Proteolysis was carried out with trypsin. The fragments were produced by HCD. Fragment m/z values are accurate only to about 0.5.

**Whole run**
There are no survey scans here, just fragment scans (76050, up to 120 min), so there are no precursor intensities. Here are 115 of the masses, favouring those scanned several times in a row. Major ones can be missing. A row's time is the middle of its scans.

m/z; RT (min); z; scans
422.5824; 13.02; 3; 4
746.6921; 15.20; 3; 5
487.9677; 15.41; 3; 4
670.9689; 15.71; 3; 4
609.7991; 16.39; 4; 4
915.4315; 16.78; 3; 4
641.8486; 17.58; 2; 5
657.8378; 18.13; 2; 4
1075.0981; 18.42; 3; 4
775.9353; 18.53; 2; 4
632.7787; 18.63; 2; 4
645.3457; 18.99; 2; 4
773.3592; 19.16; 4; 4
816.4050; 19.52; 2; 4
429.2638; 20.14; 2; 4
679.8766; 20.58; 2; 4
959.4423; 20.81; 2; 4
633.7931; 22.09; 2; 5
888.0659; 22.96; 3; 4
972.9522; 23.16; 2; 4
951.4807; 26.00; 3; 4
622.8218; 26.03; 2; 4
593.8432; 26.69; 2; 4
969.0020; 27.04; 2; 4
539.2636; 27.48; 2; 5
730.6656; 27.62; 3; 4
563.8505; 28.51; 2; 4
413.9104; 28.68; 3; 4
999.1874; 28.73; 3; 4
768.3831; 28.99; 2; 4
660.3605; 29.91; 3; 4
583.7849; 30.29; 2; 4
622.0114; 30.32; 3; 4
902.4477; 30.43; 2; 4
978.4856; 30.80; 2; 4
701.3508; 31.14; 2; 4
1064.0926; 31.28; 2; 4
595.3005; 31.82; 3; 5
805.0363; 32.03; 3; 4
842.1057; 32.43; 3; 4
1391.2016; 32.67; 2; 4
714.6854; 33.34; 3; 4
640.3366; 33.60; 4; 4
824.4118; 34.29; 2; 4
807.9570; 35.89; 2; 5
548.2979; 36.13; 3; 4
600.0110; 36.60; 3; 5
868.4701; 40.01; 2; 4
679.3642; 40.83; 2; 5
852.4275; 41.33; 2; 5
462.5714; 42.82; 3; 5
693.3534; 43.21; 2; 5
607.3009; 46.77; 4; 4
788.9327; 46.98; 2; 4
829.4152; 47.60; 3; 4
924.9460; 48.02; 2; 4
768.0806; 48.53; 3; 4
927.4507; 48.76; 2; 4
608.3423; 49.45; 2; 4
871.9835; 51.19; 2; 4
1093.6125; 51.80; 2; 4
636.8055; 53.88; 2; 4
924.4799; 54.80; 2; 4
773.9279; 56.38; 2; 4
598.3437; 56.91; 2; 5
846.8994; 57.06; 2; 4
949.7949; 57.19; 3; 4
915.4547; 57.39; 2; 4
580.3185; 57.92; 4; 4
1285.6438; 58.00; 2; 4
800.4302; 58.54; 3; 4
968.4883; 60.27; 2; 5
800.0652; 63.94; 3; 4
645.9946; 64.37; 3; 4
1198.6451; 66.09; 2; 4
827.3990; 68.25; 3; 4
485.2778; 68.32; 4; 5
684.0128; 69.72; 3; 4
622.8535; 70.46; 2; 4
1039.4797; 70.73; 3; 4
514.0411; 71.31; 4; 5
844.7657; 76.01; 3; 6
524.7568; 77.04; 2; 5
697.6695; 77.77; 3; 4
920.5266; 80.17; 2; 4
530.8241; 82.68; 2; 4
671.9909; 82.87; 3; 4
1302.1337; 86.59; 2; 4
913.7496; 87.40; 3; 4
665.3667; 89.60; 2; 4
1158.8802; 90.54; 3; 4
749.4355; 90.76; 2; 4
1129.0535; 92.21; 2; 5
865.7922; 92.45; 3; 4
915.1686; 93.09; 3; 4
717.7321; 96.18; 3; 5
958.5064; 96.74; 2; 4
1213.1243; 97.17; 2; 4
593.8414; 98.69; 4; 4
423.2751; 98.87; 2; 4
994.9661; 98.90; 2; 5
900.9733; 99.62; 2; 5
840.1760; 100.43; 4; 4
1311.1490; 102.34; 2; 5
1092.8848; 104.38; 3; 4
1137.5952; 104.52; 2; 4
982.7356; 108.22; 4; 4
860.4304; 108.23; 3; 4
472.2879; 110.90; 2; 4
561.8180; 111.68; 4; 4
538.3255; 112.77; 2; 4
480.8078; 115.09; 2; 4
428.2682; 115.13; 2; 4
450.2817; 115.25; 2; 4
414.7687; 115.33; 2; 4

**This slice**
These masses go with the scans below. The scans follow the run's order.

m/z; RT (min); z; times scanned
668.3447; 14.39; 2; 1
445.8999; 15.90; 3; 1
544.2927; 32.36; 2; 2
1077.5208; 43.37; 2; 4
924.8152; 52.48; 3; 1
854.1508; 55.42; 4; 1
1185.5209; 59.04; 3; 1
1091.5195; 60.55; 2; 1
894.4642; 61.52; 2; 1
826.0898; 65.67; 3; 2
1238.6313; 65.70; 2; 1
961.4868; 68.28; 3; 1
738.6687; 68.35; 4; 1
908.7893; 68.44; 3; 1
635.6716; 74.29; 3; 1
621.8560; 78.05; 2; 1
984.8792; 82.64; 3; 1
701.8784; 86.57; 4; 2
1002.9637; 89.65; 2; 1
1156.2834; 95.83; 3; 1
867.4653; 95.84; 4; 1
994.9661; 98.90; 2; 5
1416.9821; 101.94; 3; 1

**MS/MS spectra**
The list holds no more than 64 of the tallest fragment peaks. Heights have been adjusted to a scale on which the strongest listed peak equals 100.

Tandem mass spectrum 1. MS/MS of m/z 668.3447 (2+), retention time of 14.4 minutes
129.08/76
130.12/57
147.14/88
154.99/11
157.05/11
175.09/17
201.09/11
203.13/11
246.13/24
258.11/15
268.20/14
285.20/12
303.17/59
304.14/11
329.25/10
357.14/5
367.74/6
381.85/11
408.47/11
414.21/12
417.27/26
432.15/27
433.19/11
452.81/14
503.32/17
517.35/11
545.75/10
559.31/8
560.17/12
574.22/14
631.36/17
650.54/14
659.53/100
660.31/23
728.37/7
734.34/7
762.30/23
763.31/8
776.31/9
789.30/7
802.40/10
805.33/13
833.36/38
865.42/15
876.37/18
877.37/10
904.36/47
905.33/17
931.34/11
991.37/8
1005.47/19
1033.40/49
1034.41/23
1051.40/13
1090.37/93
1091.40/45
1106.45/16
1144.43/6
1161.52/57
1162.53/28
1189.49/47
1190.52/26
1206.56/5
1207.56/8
Top candidate: QRFQAMAAEGVK - leaning or RQFQAMAAEGVK - doubtful
Marked peaks, assuming the first:
| m/z | ion |
|---|---|
| 147.14 | y1+ |
| 246.13 | y2+ |
| 303.17 | y3+ |
| 503.32 | y5+ |
| 574.22 | y6+ |
| 776.31 | y8+ |
| 904.36 | y9+ |
| 1051.40 | y10+ |
| 1207.56 | y11+ |
| 560.17 | b4+ |
| 631.36 | b5+ |
| 762.30 | b6+ |
| 381.85 | b6++ |
| 833.36 | b7+ |
| 417.27 | b7++ |
| 1033.40 | b9+ |
| 1090.37 | b10+ |
| 545.75 | b10++ |
| 1189.49 | b11+ |
| 129.08 | y1-H2O+ |
| 268.20 | b2-NH3+ |
| 734.34 | a6+ |
| 805.33 | a7+ |
| 876.37 | a8+ |
| 285.20 | b2+ or y3-H2O+ |
| 414.21 | y4-H2O+ or b3-H2O+ |
| 432.15 | y4+ or b3+ |
| 452.81 | y9++ or b8++ |
| 517.35 | b9++ or y10-H2O++ |
| 659.53 | precursor-H2O++ |
| 763.31 | b6+ 13C |
| 905.33 | y9+ 13C |
| 1091.40 | b10+ 13C |

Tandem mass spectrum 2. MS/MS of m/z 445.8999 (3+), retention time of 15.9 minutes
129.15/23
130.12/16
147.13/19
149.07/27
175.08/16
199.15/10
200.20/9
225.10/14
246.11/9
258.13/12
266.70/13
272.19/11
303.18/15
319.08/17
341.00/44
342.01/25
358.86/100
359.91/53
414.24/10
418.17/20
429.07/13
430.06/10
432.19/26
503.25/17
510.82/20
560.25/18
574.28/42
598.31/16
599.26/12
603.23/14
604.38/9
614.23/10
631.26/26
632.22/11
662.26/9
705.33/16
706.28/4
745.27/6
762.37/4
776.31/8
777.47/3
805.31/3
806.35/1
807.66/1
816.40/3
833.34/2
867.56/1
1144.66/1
Top candidate: QRFQAMAAEGVK - confident
Marked peaks:
| m/z | ion |
|---|---|
| 147.13 | y1+ |
| 246.11 | y2+ |
| 303.18 | y3+ |
| 503.25 | y5+ |
| 574.28 | y6+ |
| 705.33 | y7+ |
| 776.31 | y8+ |
| 560.25 | b4+ |
| 631.26 | b5+ |
| 762.37 | b6+ |
| 833.34 | b7+ |
| 129.15 | y1-H2O+ |
| 614.23 | b5-NH3+ |
| 745.27 | b6-NH3+ |
| 816.40 | b7-NH3+ |
| 414.24 | b3-H2O+ or y4-H2O+ |
| 432.19 | y4+ or b3+ |
| 632.22 | b5+ 13C |
| 706.28 | y7+ 13C |
| 777.47 | y8+ 13C |

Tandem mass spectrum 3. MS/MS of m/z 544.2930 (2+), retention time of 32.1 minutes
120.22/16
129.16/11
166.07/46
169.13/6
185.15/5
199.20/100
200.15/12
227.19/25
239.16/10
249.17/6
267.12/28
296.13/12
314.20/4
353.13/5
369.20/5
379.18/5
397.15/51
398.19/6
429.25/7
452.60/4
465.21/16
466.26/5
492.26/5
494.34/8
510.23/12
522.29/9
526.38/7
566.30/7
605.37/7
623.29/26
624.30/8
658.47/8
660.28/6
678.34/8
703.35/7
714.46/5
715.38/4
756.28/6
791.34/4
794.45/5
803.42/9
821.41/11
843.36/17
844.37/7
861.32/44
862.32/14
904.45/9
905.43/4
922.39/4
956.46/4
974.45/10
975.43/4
Top candidate: IISAHTPTTF - confident
Marked peaks:
| m/z | ion |
|---|---|
| 166.07 | y1+ |
| 267.12 | y2+ |
| 465.21 | y4+ |
| 566.30 | y5+ |
| 703.35 | y6+ |
| 861.32 | y8+ |
| 974.45 | y9+ |
| 227.19 | b2+ |
| 314.20 | b3+ |
| 522.29 | b5+ |
| 623.29 | b6+ |
| 821.41 | b8+ |
| 922.39 | b9+ |
| 249.17 | y2-H2O+ |
| 756.28 | y7-H2O+ |
| 843.36 | y8-H2O+ |
| 956.46 | y9-H2O+ |
| 296.13 | b3-H2O+ |
| 605.37 | b6-H2O+ |
| 803.42 | b8-H2O+ |
| 904.45 | b9-H2O+ |
| 199.20 | a2+ |
| 494.34 | a5+ |
| 120.22 | imm. F |
| 466.26 | y4+ 13C |
| 624.30 | b6+ 13C |
| 844.37 | y8-H2O+ 13C |
| 862.32 | y8+ 13C |
| 905.43 | b9-H2O+ 13C |
| 975.43 | y9+ 13C |

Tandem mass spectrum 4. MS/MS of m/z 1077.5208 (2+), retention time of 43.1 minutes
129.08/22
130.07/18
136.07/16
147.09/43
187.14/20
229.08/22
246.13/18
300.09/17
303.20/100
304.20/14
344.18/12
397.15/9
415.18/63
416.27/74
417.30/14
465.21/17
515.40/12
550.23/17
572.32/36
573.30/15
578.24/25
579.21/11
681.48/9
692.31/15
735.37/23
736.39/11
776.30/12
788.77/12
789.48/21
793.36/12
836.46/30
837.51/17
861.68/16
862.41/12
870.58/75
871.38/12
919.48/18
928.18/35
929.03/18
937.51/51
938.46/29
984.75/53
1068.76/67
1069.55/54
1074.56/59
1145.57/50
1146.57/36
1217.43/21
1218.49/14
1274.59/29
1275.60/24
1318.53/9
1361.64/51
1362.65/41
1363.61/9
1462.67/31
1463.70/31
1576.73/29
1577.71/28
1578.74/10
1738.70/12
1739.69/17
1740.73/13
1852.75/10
Top candidate: ADIDYNTSEAHTTYGVIGVK - confident
Marked peaks:
| m/z | ion |
|---|---|
| 147.09 | y1+ |
| 246.13 | y2+ |
| 303.20 | y3+ |
| 416.27 | y4+ |
| 515.40 | y5+ |
| 572.32 | y6+ |
| 735.37 | y7+ |
| 836.46 | y8+ |
| 937.51 | y9+ |
| 1074.56 | y10+ |
| 1145.57 | y11+ |
| 1274.59 | y12+ |
| 1361.64 | y13+ |
| 681.48 | y13++ |
| 1462.67 | y14+ |
| 1576.73 | y15+ |
| 1739.69 | y16+ |
| 870.58 | y16++ |
| 928.18 | y17++ |
| 984.75 | y18++ |
| 187.14 | b2+ |
| 300.09 | b3+ |
| 415.18 | b4+ |
| 578.24 | b5+ |
| 692.31 | b6+ |
| 793.36 | b7+ |
| 1217.43 | b11+ |
| 1318.53 | b12+ |
| 1738.70 | b16+ |
| 129.08 | y1-H2O+ |
| 229.08 | y2-NH3+ |
| 919.48 | y9-H2O+ |
| 397.15 | b4-H2O+ |
| 776.30 | b7-NH3+ |
| 862.41 | b8-H2O+ |
| 550.23 | a5+ |
| 1068.76 | precursor-H2O++ |
| 136.07 | imm. Y |
| 417.30 | y4+ 13C |
| 579.21 | b5+ 13C |
| 736.39 | y7+ 13C |
| 837.51 | y8+ 13C |
| 938.46 | y9+ 13C |
| 1146.57 | y11+ 13C |
| 1218.49 | b11+ 13C |
| 1275.60 | y12+ 13C |
| 1362.65 | y13+ 13C |
| 1463.70 | y14+ 13C |
| 1577.71 | y15+ 13C |
| 1740.73 | y16+ 13C |

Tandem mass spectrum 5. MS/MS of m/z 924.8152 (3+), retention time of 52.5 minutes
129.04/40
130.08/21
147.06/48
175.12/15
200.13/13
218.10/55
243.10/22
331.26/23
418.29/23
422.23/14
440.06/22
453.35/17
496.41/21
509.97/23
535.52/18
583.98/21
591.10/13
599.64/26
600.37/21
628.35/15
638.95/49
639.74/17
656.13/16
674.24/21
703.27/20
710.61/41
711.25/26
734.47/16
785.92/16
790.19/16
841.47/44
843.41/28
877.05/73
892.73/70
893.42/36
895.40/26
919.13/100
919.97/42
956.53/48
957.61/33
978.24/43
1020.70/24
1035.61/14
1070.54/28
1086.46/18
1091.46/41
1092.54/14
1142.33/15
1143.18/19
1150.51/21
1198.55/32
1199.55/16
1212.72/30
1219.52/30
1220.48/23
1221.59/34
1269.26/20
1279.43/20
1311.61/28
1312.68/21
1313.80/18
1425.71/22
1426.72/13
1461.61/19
Top candidate: LRETQNTLNQLNKQIDEMNASIAK - confident
Marked peaks:
| m/z | ion |
|---|---|
| 147.06 | y1+ |
| 218.10 | y2+ |
| 331.26 | y3+ |
| 418.29 | y4+ |
| 734.47 | y7+ |
| 978.24 | y9+ |
| 1091.46 | y10+ |
| 1219.52 | y11+ |
| 674.24 | y12++ |
| 1461.61 | y13+ |
| 628.35 | b5+ |
| 843.41 | b7+ |
| 422.23 | b7++ |
| 956.53 | b8+ |
| 1070.54 | b9+ |
| 1198.55 | b10+ |
| 1311.61 | b11+ |
| 1425.71 | b12+ |
| 841.47 | b14++ |
| 1221.59 | b21++ |
| 129.04 | y1-H2O+ |
| 1212.72 | b21-H2O++ |
| 1269.26 | b22-H2O++ |
| 200.13 | y2-H2O+ or b3++ |
| 919.13 | precursor-H2O+++ |
| 957.61 | b8+ 13C |
| 1092.54 | y10+ 13C |
| 1199.55 | b10+ 13C |
| 1220.48 | y11+ 13C |
| 1312.68 | b11+ 13C |
| 1426.72 | b12+ 13C |

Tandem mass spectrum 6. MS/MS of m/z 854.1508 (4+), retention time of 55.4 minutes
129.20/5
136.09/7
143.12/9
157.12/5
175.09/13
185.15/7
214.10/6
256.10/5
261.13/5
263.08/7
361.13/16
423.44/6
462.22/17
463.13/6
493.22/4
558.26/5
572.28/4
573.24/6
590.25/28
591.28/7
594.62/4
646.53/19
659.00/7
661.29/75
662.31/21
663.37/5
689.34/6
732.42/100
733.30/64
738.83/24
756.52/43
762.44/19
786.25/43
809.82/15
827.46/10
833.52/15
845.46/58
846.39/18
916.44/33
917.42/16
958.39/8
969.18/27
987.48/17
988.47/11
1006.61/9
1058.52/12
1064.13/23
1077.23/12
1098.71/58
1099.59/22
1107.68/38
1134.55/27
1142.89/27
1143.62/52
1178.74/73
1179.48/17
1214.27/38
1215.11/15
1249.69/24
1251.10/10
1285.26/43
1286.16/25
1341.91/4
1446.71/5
Top candidate: MEAERLAQMQQLSHQDDDSAAAAALAAQTGER - confident
Marked peaks:
| m/z | ion |
|---|---|
| 175.09 | y1+ |
| 361.13 | y3+ |
| 462.22 | y4+ |
| 590.25 | y5+ |
| 661.29 | y6+ |
| 732.42 | y7+ |
| 845.46 | y8+ |
| 423.44 | y8++ |
| 916.44 | y9+ |
| 987.48 | y10+ |
| 1058.52 | y11+ |
| 261.13 | b2+ |
| 659.00 | b11++ |
| 1006.61 | b17++ |
| 1064.13 | b18++ |
| 1107.68 | b19++ |
| 738.83 | b19+++ |
| 1142.89 | b20++ |
| 762.44 | b20+++ |
| 1178.74 | b21++ |
| 786.25 | b21+++ |
| 1214.27 | b22++ |
| 809.82 | b22+++ |
| 1249.69 | b23++ |
| 833.52 | b23+++ |
| 1285.26 | b24++ |
| 1341.91 | b25++ |
| 157.12 | y1-H2O+ |
| 572.28 | y5-H2O+ |
| 573.24 | y5-NH3+ |
| 1098.71 | b19-H2O++ |
| 827.46 | b14++ or y8-H2O+ |
| 463.13 | y4+ 13C |
| 591.28 | y5+ 13C |
| 662.31 | y6+ 13C |
| 846.39 | y8+ 13C |
| 917.42 | y9+ 13C |
| 988.47 | y10+ 13C |

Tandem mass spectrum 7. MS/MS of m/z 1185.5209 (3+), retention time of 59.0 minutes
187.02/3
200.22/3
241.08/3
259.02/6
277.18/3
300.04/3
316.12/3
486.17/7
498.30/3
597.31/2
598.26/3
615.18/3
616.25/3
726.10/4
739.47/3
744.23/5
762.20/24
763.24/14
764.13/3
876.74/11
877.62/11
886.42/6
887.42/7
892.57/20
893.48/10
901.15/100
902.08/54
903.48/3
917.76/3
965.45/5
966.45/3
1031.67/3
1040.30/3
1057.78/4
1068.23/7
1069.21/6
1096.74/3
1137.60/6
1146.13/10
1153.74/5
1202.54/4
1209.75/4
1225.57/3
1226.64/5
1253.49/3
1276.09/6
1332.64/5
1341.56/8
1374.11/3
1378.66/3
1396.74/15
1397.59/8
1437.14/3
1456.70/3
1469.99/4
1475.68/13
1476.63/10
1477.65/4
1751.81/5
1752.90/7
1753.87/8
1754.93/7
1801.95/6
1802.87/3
Top candidate: LIRDGEAM(+15.99)PVENHLQLNDETEENQPDSGEEE via the M+1 peak - leaning
Marked peaks:
| m/z | ion |
|---|---|
| 277.18 | y2+ |
| 762.20 | y7+ |
| 498.30 | b4+ |
| 1341.56 | b12+ |
| 1031.67 | b18++ |
| 1332.64 | b23++ |
| 1396.74 | b24++ |
| 259.02 | y2-H2O+ |
| 744.23 | y7-H2O+ |
| 1137.60 | b20-H2O++ |
| 763.24 | y7+ 13C |

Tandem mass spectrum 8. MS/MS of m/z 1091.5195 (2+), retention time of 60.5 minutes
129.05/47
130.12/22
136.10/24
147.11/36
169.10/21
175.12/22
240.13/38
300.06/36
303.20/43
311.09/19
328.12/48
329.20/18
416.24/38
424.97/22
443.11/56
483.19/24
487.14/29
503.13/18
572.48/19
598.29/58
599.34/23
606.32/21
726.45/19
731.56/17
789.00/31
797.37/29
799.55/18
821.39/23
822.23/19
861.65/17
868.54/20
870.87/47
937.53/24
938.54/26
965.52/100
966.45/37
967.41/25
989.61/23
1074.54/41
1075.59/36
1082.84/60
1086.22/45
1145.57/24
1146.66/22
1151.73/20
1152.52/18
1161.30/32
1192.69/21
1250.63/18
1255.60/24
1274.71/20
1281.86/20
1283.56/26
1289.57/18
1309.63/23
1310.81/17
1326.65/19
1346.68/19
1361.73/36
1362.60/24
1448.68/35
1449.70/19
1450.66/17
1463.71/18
Against scan 4, the neutral mass is about 28.00 Da heavier. The peaks in common include that scan's y4+, y6+, y9+, y10+, y11+, y12+, y13+ and y16++. Moved by the same mass: that scan's b3+ to 328.12, b4+ to 443.11, b5+ to 606.32, b7+ to 821.39.
Top candidate: (+27.99)-ADIDYNTSEAHTTYGVIGVK - fairly confident
Marked peaks:
| m/z | ion |
|---|---|
| 147.11 | y1+ |
| 303.20 | y3+ |
| 416.24 | y4+ |
| 572.48 | y6+ |
| 937.53 | y9+ |
| 1074.54 | y10+ |
| 1145.57 | y11+ |
| 1274.71 | y12+ |
| 1361.73 | y13+ |
| 789.00 | y15++ |
| 870.87 | y16++ |
| 328.12 | b3+ |
| 443.11 | b4+ |
| 606.32 | b5+ |
| 821.39 | b7+ |
| 129.05 | y1-H2O+ |
| 311.09 | b3-NH3+ |
| 300.06 | a3+ |
| 1082.84 | precursor-H2O++ |
| 136.10 | imm. Y |
| 1146.66 | y11+ 13C |
| 1362.60 | y13+ 13C |

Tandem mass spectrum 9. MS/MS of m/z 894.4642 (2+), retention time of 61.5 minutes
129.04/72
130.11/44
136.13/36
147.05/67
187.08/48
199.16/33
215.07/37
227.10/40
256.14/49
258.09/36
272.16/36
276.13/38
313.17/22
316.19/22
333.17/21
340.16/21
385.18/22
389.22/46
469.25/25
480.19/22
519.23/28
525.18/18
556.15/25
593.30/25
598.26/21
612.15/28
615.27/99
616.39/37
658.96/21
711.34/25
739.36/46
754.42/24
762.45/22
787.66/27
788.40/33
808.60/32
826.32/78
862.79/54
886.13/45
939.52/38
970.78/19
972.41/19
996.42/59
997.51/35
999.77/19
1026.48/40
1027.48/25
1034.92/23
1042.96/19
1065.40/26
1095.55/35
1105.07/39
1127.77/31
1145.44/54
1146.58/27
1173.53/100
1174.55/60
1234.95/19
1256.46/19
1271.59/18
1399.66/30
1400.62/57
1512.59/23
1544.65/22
Top candidate: GDRSPVVDISFPEIEK - confident
Marked peaks:
| m/z | ion |
|---|---|
| 147.05 | y1+ |
| 276.13 | y2+ |
| 389.22 | y3+ |
| 615.27 | y5+ |
| 762.45 | y6+ |
| 808.60 | y14++ |
| 612.15 | b6+ |
| 711.34 | b7+ |
| 826.32 | b8+ |
| 939.52 | b9+ |
| 1026.48 | b10+ |
| 1173.53 | b11+ |
| 1399.66 | b13+ |
| 1512.59 | b14+ |
| 129.04 | y1-H2O+ |
| 598.26 | y5-NH3+ |
| 616.39 | y5+ 13C |
| 1027.48 | b10+ 13C |
| 1174.55 | b11+ 13C |

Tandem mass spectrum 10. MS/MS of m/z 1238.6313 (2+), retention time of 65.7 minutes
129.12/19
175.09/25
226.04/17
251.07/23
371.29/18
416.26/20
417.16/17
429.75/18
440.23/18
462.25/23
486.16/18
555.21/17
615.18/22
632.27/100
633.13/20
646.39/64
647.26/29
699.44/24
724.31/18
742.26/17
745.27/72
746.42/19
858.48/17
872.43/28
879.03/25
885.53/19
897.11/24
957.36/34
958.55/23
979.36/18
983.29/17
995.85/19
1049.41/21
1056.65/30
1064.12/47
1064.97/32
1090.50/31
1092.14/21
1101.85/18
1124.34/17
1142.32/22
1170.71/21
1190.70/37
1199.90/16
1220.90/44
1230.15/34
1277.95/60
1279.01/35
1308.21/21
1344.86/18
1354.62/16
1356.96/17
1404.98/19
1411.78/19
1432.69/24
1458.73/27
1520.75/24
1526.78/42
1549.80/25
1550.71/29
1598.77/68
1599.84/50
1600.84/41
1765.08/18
Top candidate: LQEDESFTN(+0.98)KNIVVILPSSGER - fairly confident or LQEDESFTNKN(+0.98)IVVILPSSGER - doubtful
Marked peaks, assuming the first:
| m/z | ion |
|---|---|
| 175.09 | y1+ |
| 632.27 | y6+ |
| 745.27 | y7+ |
| 858.48 | y8+ |
| 957.36 | y9+ |
| 1056.65 | y10+ |
| 1411.78 | y13+ |
| 1526.78 | y14+ |
| 371.29 | b3+ |
| 486.16 | b4+ |
| 615.18 | b5+ |
| 879.03 | y16-H2O++ |
| 633.13 | y6+ 13C |
| 746.42 | y7+ 13C |
| 958.55 | y9+ 13C |

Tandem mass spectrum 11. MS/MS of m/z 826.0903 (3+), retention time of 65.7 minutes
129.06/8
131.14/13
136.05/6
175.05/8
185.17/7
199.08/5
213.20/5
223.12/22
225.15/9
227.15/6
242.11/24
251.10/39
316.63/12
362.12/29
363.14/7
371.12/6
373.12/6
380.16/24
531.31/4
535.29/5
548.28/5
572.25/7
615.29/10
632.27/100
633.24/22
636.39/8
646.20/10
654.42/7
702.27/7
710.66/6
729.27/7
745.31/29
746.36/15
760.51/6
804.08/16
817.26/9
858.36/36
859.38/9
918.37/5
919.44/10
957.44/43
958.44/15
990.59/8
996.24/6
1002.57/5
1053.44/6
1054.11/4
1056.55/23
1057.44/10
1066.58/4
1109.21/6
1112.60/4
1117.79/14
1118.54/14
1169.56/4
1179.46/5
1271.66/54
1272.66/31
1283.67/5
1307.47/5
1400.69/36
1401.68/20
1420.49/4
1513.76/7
The same neutral mass as scan 10, at another charge and at about the same time. The peaks in common include that scan's b3+, y1+, y6+, y7+, y8+, y9+ and y10+.
Top candidate: LQEDESFTN(+0.98)KNIVVILPSSGER - leaning or LQEDESFTNKN(+0.98)IVVILPSSGER - doubtful
Marked peaks, assuming the first:
| m/z | ion |
|---|---|
| 175.05 | y1+ |
| 535.29 | y5+ |
| 632.27 | y6+ |
| 316.63 | y6++ |
| 745.31 | y7+ |
| 373.12 | y7++ |
| 858.36 | y8+ |
| 957.44 | y9+ |
| 1056.55 | y10+ |
| 1169.56 | y11+ |
| 1283.67 | y12+ |
| 996.24 | y18++ |
| 1053.44 | y19++ |
| 1117.79 | y20++ |
| 242.11 | b2+ |
| 371.12 | b3+ |
| 702.27 | b6+ |
| 1307.47 | b11+ |
| 654.42 | b11++ |
| 1420.49 | b12+ |
| 710.66 | b12++ |
| 760.51 | b13++ |
| 633.24 | y6+ 13C |
| 746.36 | y7+ 13C |
| 859.38 | y8+ 13C |
| 958.44 | y9+ 13C |
| 1057.44 | y10+ 13C |

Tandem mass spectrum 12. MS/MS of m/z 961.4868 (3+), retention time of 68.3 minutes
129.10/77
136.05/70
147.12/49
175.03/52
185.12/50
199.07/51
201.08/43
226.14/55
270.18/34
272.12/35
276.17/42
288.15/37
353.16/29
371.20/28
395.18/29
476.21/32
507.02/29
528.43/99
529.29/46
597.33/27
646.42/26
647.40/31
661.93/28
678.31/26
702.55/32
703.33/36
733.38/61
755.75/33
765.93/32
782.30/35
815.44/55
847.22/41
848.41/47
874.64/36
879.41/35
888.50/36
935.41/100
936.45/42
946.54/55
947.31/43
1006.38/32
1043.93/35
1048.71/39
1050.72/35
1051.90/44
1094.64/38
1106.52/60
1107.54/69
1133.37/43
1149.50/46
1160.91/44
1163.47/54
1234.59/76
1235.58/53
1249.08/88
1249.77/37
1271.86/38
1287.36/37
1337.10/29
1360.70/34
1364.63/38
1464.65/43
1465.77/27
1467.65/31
Top candidate: AM(+15.99)LKELIYQPTLTEADLSDEQTVTR via the M+1 peak - fairly confident or AM(+15.99)LKELIYQ(+0.98)PTLTEADLSDEQTVTR - doubtful
Marked peaks, assuming the first:
| m/z | ion |
|---|---|
| 175.03 | y1+ |
| 276.17 | y2+ |
| 476.21 | y4+ |
| 733.38 | y6+ |
| 848.41 | y7+ |
| 935.41 | y8+ |
| 1163.47 | y10+ |
| 1234.59 | y11+ |
| 1464.65 | y13+ |
| 888.50 | y16++ |
| 815.44 | b7+ |
| 1106.52 | b9+ |
| 201.08 | b2-H2O+ |
| 136.05 | imm. Y |
| 936.45 | y8+ 13C |
| 1235.58 | y11+ 13C |
| 1465.77 | y13+ 13C |

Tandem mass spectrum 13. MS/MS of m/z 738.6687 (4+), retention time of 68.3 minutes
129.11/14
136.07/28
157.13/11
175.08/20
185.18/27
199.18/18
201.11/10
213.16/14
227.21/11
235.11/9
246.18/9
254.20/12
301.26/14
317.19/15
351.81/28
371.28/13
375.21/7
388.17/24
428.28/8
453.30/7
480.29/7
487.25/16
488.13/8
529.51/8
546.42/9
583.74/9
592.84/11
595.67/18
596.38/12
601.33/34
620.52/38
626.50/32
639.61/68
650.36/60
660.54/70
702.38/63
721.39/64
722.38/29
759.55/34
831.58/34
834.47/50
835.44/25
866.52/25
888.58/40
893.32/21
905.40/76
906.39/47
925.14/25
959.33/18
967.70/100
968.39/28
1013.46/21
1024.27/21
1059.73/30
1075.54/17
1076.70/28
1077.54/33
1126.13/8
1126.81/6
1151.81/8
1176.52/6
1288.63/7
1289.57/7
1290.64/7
Top candidate: RGVLK(+42.05)PGVELVEPTSGNTGIALAYVAAAR - fairly confident
Marked peaks:
| m/z | ion |
|---|---|
| 175.08 | y1+ |
| 246.18 | y2+ |
| 317.19 | y3+ |
| 388.17 | y4+ |
| 487.25 | y5+ |
| 650.36 | y6+ |
| 721.39 | y7+ |
| 834.47 | y8+ |
| 905.40 | y9+ |
| 453.30 | y9++ |
| 1075.54 | y11+ |
| 1176.52 | y12+ |
| 1290.64 | y13+ |
| 596.38 | b5+ |
| 546.42 | b10++ |
| 660.54 | b12++ |
| 759.55 | b14++ |
| 831.58 | b16++ |
| 888.58 | b17++ |
| 592.84 | b17+++ |
| 626.50 | b18+++ |
| 967.70 | b19++ |
| 1024.27 | b20++ |
| 1059.73 | b21++ |
| 1151.81 | b23++ |
| 371.28 | y4-NH3+ |
| 129.11 | a1+ |
| 157.13 | y1-H2O+ or b3++ |
| 136.07 | imm. Y |
| 722.38 | y7+ 13C |
| 835.44 | y8+ 13C |
| 906.39 | y9+ 13C |

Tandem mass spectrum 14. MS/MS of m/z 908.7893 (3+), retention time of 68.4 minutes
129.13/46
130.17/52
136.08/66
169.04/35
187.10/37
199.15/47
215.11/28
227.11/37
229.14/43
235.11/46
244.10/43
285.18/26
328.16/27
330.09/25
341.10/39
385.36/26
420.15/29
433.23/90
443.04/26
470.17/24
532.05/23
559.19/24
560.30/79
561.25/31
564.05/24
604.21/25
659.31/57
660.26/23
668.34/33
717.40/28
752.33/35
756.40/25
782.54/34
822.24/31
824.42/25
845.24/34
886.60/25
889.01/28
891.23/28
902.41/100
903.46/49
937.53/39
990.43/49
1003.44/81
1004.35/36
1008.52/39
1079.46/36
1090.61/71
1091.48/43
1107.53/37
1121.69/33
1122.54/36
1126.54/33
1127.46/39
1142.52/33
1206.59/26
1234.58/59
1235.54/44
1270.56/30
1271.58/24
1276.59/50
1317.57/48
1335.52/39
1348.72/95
Top candidate: LDVEAPHEVMLTIDASTGQNAVSQAK - confident
Marked peaks:
| m/z | ion |
|---|---|
| 433.23 | y4+ |
| 717.40 | y7+ |
| 902.41 | y9+ |
| 1003.44 | y10+ |
| 1090.61 | y11+ |
| 1276.59 | y13+ |
| 229.14 | b2+ |
| 328.16 | b3+ |
| 990.43 | b9+ |
| 1234.58 | b11+ |
| 1335.52 | b12+ |
| 668.34 | b12++ |
| 782.54 | b14++ |
| 1206.59 | a11+ |
| 903.46 | y9+ 13C |
| 1004.35 | y10+ 13C |
| 1091.48 | y11+ 13C |
| 1235.54 | b11+ 13C |

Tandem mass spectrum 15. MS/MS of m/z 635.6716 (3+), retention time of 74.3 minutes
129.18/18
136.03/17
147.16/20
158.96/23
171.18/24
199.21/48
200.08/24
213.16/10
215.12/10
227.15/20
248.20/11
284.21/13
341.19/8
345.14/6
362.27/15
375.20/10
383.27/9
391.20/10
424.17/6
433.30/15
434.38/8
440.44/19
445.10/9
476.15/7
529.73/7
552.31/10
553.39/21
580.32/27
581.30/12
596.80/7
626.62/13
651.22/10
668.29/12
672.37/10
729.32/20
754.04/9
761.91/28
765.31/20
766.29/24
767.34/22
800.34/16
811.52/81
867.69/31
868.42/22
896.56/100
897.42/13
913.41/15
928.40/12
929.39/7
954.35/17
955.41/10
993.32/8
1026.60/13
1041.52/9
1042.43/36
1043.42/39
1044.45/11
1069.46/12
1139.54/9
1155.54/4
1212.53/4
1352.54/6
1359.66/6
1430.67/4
Top candidate: LGIVK(+43.01)PWNSTWFANTK - tentative
Marked peaks:
| m/z | ion |
|---|---|
| 147.16 | y1+ |
| 248.20 | y2+ |
| 362.27 | y3+ |
| 433.30 | y4+ |
| 580.32 | y5+ |
| 766.29 | y6+ |
| 761.91 | y12++ |
| 811.52 | y13++ |
| 868.42 | y14++ |
| 896.56 | y15++ |
| 171.18 | b2+ |
| 284.21 | b3+ |
| 383.27 | b4+ |
| 476.15 | b8++ |
| 1139.54 | b10+ |
| 129.18 | y1-H2O+ |
| 345.14 | y3-NH3+ |
| 581.30 | y5+ 13C |

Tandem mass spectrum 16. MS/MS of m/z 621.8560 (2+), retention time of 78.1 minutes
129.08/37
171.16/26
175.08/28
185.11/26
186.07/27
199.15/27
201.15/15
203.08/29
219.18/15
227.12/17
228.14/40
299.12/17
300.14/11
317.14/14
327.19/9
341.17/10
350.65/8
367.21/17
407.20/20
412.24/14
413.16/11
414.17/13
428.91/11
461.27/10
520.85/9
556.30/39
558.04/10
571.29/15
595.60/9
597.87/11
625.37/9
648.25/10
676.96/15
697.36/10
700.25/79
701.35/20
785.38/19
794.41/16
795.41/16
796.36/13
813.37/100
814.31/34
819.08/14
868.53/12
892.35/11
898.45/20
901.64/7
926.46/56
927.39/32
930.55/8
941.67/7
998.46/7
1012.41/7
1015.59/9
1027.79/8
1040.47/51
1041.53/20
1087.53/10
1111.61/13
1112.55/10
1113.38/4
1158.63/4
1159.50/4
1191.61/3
Top candidate: VRSVEEILNAL - confident
Marked peaks:
| m/z | ion |
|---|---|
| 203.08 | y2+ |
| 317.14 | y3+ |
| 571.29 | b5+ |
| 700.25 | b6+ |
| 350.65 | b6++ |
| 813.37 | b7+ |
| 407.20 | b7++ |
| 926.46 | b8+ |
| 1040.47 | b9+ |
| 520.85 | b9++ |
| 1111.61 | b10+ |
| 556.30 | b10++ |
| 185.11 | y2-H2O+ |
| 186.07 | y2-NH3+ |
| 299.12 | y3-H2O+ |
| 412.24 | y4-H2O+ |
| 795.41 | b7-H2O+ |
| 228.14 | a2+ |
| 414.17 | a4+ |
| 785.38 | a7+ |
| 898.45 | a8+ |
| 1012.41 | a9+ |
| 701.35 | b6+ 13C |
| 814.31 | b7+ 13C |
| 927.39 | b8+ 13C |
| 1041.53 | b9+ 13C |
| 1112.55 | b10+ 13C |

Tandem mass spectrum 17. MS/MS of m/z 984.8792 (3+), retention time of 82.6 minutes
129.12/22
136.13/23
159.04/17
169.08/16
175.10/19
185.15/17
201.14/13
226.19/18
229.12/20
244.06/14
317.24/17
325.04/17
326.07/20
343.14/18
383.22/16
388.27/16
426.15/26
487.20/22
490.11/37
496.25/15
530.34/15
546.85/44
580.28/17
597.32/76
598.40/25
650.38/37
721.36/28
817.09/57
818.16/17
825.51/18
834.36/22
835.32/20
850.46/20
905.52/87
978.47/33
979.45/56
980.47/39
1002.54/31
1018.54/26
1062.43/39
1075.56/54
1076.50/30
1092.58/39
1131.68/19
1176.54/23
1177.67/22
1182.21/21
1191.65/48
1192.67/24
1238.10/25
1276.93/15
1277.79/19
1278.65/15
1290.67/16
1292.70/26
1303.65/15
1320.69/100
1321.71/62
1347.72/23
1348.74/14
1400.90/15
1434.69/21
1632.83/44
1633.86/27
Relative to scan 13, the neutral mass is about 0.97 Da heavier. Shared peaks include that scan's y5+, y6+, y7+, y8+, y9+, y11+, y12+ and y13+.
Top candidate: RGVLK(+43.01)PGVELVEPTSGNTGIALAYVAAAR - fairly confident
Marked peaks:
| m/z | ion |
|---|---|
| 175.10 | y1+ |
| 317.24 | y3+ |
| 159.04 | y3++ |
| 388.27 | y4+ |
| 487.20 | y5+ |
| 244.06 | y5++ |
| 650.38 | y6+ |
| 721.36 | y7+ |
| 834.36 | y8+ |
| 905.52 | y9+ |
| 1018.54 | y10+ |
| 1075.56 | y11+ |
| 1176.54 | y12+ |
| 1290.67 | y13+ |
| 1347.72 | y14+ |
| 1434.69 | y15+ |
| 1632.83 | y17+ |
| 817.09 | y17++ |
| 426.15 | b4+ |
| 597.32 | b5+ |
| 850.46 | b8+ |
| 490.11 | b9++ |
| 1092.58 | b10+ |
| 546.85 | b10++ |
| 1191.65 | b11+ |
| 229.12 | y2-NH3+ |
| 580.28 | b5-NH3+ |
| 1303.65 | b12-NH3+ |
| 129.12 | a1+ |
| 1292.70 | a12+ |
| 1320.69 | b12+ or y26++ |
| 136.13 | imm. Y |
| 598.40 | b5+ 13C |
| 1076.50 | y11+ 13C |
| 1192.67 | b11+ 13C |
| 1348.74 | y14+ 13C |
| 1633.86 | y17+ 13C |

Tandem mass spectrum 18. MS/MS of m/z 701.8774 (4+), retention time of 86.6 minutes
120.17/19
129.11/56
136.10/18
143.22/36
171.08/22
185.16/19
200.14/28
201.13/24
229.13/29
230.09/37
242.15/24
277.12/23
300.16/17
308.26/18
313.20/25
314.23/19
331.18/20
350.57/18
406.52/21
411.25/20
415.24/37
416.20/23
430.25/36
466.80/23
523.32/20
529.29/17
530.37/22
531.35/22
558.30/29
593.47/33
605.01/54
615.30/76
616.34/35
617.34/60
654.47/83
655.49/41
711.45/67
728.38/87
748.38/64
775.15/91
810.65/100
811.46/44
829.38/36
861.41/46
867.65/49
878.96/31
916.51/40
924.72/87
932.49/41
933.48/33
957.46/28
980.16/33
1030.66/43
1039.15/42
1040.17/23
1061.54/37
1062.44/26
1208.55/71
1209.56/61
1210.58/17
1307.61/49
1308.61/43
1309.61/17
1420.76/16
Top candidate: KAMVQGITQNNAQIVFEALMSNLRK - confident
Marked peaks:
| m/z | ion |
|---|---|
| 530.37 | y4+ |
| 617.34 | y5+ |
| 748.38 | y6+ |
| 861.41 | y7+ |
| 932.49 | y8+ |
| 466.80 | y8++ |
| 1061.54 | y9+ |
| 1208.55 | y10+ |
| 605.01 | y10++ |
| 1307.61 | y11+ |
| 654.47 | y11++ |
| 1420.76 | y12+ |
| 775.15 | y13++ |
| 810.65 | y14++ |
| 867.65 | y15++ |
| 924.72 | y16++ |
| 1039.15 | y18++ |
| 200.14 | b2+ |
| 331.18 | b3+ |
| 430.25 | b4+ |
| 558.30 | b5+ |
| 615.30 | b6+ |
| 308.26 | b6++ |
| 728.38 | b7+ |
| 829.38 | b8+ |
| 415.24 | b8++ |
| 957.46 | b9+ |
| 593.47 | b11++ |
| 129.11 | y1-H2O+ |
| 313.20 | b3-H2O+ |
| 120.17 | imm. F |
| 616.34 | b6+ 13C |
| 1062.44 | y9+ 13C |
| 1209.56 | y10+ 13C |
| 1308.61 | y11+ 13C |

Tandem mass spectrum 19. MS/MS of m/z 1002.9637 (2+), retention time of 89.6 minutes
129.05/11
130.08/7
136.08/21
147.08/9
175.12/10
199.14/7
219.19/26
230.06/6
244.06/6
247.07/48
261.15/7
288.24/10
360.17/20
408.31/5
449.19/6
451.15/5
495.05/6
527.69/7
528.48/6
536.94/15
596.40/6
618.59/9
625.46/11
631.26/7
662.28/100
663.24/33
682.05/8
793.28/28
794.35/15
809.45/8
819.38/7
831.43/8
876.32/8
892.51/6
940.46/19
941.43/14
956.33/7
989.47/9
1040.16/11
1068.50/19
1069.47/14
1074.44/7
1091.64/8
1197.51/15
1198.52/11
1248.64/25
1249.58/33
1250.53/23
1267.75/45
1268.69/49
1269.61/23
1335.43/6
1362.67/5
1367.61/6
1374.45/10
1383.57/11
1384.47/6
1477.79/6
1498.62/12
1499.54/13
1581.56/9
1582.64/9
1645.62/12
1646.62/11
Top candidate: VFIM(+15.99)DDAEQFMPNYLR - confident
Marked peaks:
| m/z | ion |
|---|---|
| 175.12 | y1+ |
| 288.24 | y2+ |
| 451.15 | y3+ |
| 662.28 | y5+ |
| 793.28 | y6+ |
| 940.46 | y7+ |
| 1068.50 | y8+ |
| 1197.51 | y9+ |
| 1268.69 | y10+ |
| 1383.57 | y11+ |
| 1498.62 | y12+ |
| 1645.62 | y13+ |
| 247.07 | b2+ |
| 360.17 | b3+ |
| 230.06 | b2-NH3+ |
| 219.19 | a2+ |
| 136.08 | imm. Y |
| 663.24 | y5+ 13C |
| 794.35 | y6+ 13C |
| 941.43 | y7+ 13C |
| 1069.47 | y8+ 13C |
| 1198.52 | y9+ 13C |
| 1269.61 | y10+ 13C |
| 1384.47 | y11+ 13C |
| 1499.54 | y12+ 13C |
| 1646.62 | y13+ 13C |

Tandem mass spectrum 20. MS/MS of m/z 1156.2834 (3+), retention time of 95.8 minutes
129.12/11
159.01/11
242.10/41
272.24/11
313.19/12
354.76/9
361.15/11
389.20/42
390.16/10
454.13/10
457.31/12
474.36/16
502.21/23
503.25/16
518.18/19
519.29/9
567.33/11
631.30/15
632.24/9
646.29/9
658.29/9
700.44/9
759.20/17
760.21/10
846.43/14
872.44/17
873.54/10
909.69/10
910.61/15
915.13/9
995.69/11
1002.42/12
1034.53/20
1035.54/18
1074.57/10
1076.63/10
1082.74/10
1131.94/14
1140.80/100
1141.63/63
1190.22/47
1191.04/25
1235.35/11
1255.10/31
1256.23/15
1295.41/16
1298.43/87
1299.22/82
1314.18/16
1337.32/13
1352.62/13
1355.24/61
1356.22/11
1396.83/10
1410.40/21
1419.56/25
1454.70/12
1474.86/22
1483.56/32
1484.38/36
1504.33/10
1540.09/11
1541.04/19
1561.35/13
Top candidate: GAIFIEQISEVPDGAILIFSAHGVSQAVRNEAK - fairly confident
Marked peaks:
| m/z | ion |
|---|---|
| 1002.42 | y9+ |
| 1034.53 | y20++ |
| 1140.80 | y22++ |
| 1190.22 | y23++ |
| 1255.10 | y24++ |
| 1298.43 | y25++ |
| 1483.56 | y28++ |
| 1540.09 | y29++ |
| 129.12 | b2+ |
| 242.10 | b3+ |
| 389.20 | b4+ |
| 502.21 | b5+ |
| 631.30 | b6+ |
| 872.44 | b8+ |
| 700.44 | b13++ |
| 361.15 | a4+ |
| 390.16 | b4+ 13C |
| 873.54 | b8+ 13C |

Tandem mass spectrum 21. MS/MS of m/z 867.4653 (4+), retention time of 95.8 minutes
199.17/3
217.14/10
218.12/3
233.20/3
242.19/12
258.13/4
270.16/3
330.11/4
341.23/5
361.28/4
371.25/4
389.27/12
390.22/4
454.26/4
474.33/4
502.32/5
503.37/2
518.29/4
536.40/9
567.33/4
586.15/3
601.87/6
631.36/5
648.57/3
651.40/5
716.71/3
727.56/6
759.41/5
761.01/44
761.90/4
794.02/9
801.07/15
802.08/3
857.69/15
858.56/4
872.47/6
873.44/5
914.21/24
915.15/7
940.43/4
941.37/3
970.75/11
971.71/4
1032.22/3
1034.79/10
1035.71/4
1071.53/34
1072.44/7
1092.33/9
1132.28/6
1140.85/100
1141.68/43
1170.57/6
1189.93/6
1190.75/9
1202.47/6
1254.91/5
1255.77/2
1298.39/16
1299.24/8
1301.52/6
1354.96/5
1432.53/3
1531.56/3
Same neutral mass as scan 20, at another charge and at about the same time. The peaks in common include that scan's b4+, b5+, b6+, b8+, y20++, y22++, y24++ and y25++.
Top candidate: GAIFIEQISEVPDGAILIFSAHGVSQAVRNEAK - confident
Marked peaks:
| m/z | ion |
|---|---|
| 648.57 | y12++ |
| 727.56 | y14++ |
| 801.07 | y15++ |
| 857.69 | y16++ |
| 914.21 | y17++ |
| 970.75 | y18++ |
| 1034.79 | y20++ |
| 1092.33 | y21++ |
| 1140.85 | y22++ |
| 761.01 | y22+++ |
| 794.02 | y23+++ |
| 1254.91 | y24++ |
| 1298.39 | y25++ |
| 1354.96 | y26++ |
| 242.19 | b3+ |
| 389.27 | b4+ |
| 502.32 | b5+ |
| 631.36 | b6+ |
| 759.41 | b7+ |
| 872.47 | b8+ |
| 330.11 | y3-NH3+ |
| 371.25 | b4-H2O+ |
| 1071.53 | b10-NH3+ |
| 1170.57 | b11-NH3+ |
| 361.28 | a4+ |
| 390.22 | b4+ 13C |
| 1072.44 | b10-NH3+ 13C |

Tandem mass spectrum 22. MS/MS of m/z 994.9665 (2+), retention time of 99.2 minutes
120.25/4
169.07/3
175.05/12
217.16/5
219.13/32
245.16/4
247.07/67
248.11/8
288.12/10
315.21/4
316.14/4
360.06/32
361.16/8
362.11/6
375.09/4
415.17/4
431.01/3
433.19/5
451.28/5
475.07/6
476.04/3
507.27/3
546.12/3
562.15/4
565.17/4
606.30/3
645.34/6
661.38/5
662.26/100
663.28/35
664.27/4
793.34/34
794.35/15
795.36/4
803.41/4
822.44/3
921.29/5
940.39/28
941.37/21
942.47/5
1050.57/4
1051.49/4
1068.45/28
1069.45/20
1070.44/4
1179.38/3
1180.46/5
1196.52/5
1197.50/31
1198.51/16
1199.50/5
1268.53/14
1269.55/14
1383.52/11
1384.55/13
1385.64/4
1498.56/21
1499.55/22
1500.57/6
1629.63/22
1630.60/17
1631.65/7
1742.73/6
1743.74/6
Against scan 19, the neutral mass is about 15.99 Da lighter. The peaks in common include scan 19's y5+, y6+, y7+, y8+, y9+, y10+, y11+ and y12+. Moved by the same mass: that scan's y13+ to 1629.63.
Top candidate: VFIMDDAEQFMPNYLR - confident
Marked peaks:
| m/z | ion |
|---|---|
| 175.05 | y1+ |
| 288.12 | y2+ |
| 451.28 | y3+ |
| 565.17 | y4+ |
| 662.26 | y5+ |
| 793.34 | y6+ |
| 940.39 | y7+ |
| 1068.45 | y8+ |
| 1197.50 | y9+ |
| 1268.53 | y10+ |
| 1383.52 | y11+ |
| 1498.56 | y12+ |
| 1629.63 | y13+ |
| 1742.73 | y14+ |
| 247.07 | b2+ |
| 360.06 | b3+ |
| 606.30 | b5+ |
| 921.29 | b8+ |
| 1196.52 | b10+ |
| 433.19 | y3-H2O+ |
| 645.34 | y5-NH3+ |
| 1051.49 | y8-NH3+ |
| 1180.46 | y9-NH3+ |
| 1179.38 | b10-NH3+ |
| 219.13 | a2+ |
| 361.16 | b3+ 13C |
| 663.28 | y5+ 13C |
| 794.35 | y6+ 13C |
| 941.37 | y7+ 13C |
| 1069.45 | y8+ 13C |
| 1198.51 | y9+ 13C |
| 1269.55 | y10+ 13C |
| 1499.55 | y12+ 13C |
| 1630.60 | y13+ 13C |
| 1743.74 | y14+ 13C |

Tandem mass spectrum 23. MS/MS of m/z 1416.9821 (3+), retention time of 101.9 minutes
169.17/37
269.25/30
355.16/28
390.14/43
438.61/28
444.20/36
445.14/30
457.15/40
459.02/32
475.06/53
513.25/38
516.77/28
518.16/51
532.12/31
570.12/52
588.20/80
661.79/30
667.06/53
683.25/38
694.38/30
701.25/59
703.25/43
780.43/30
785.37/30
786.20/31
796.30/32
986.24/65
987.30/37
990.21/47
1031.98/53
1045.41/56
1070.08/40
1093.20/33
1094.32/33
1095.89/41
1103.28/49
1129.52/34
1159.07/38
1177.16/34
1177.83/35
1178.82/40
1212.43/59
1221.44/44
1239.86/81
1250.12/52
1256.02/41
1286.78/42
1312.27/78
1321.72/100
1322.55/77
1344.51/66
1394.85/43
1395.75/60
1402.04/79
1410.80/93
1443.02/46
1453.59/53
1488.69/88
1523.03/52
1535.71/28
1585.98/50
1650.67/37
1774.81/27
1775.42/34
Top candidate: LSEEEILENQDLFLTSEATDYGRQLHDDYFYHDEL via the M+1 peak - fairly confident
Marked peaks:
| m/z | ion |
|---|---|
| 513.25 | y4+ |
| 986.24 | y7+ |
| 1129.52 | y18++ |
| 1344.51 | y22++ |
| 459.02 | b4+ |
| 588.20 | b5+ |
| 701.25 | b6+ |
| 1774.81 | b15+ |
| 1031.98 | b18++ |
| 1221.44 | b21++ |
| 796.30 | y19+++ or b7-H2O+ |
| 1410.80 | precursor-H2O+++ |
| 987.30 | y7+ 13C |

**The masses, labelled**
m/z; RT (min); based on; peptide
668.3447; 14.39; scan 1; QRFQAMAAEGVK (uncertain)
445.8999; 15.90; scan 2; QRFQAMAAEGVK
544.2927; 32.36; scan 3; IISAHTPTTF
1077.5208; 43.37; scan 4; ADIDYNTSEAHTTYGVIGVK
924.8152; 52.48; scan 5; LRETQNTLNQLNKQIDEMNASIAK
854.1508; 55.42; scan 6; MEAERLAQMQQLSHQDDDSAAAAALAAQTGER
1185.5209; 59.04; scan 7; LIRDGEAM(+15.99)PVENHLQLNDETEENQPDSGEEE via the M+1 peak (uncertain)
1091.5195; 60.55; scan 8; (+27.99)-ADIDYNTSEAHTTYGVIGVK
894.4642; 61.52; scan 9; GDRSPVVDISFPEIEK
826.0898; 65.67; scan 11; LQEDESFTN(+0.98)KNIVVILPSSGER (site uncertain)
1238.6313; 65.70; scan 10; LQEDESFTN(+0.98)KNIVVILPSSGER (site uncertain)
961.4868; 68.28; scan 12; AM(+15.99)LKELIYQPTLTEADLSDEQTVTR via the M+1 peak
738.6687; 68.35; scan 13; RGVLK(+42.05)PGVELVEPTSGNTGIALAYVAAAR
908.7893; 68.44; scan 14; LDVEAPHEVMLTIDASTGQNAVSQAK
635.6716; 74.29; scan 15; LGIVK(+43.01)PWNSTWFANTK (uncertain)
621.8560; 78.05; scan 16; VRSVEEILNAL
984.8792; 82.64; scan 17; RGVLK(+43.01)PGVELVEPTSGNTGIALAYVAAAR
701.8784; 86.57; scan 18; KAMVQGITQNNAQIVFEALMSNLRK
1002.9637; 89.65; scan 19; VFIM(+15.99)DDAEQFMPNYLR
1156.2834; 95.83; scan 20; GAIFIEQISEVPDGAILIFSAHGVSQAVRNEAK
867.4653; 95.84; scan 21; GAIFIEQISEVPDGAILIFSAHGVSQAVRNEAK
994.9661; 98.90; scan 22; VFIMDDAEQFMPNYLR
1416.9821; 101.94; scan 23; LSEEEILENQDLFLTSEATDYGRQLHDDYFYHDEL via the M+1 peak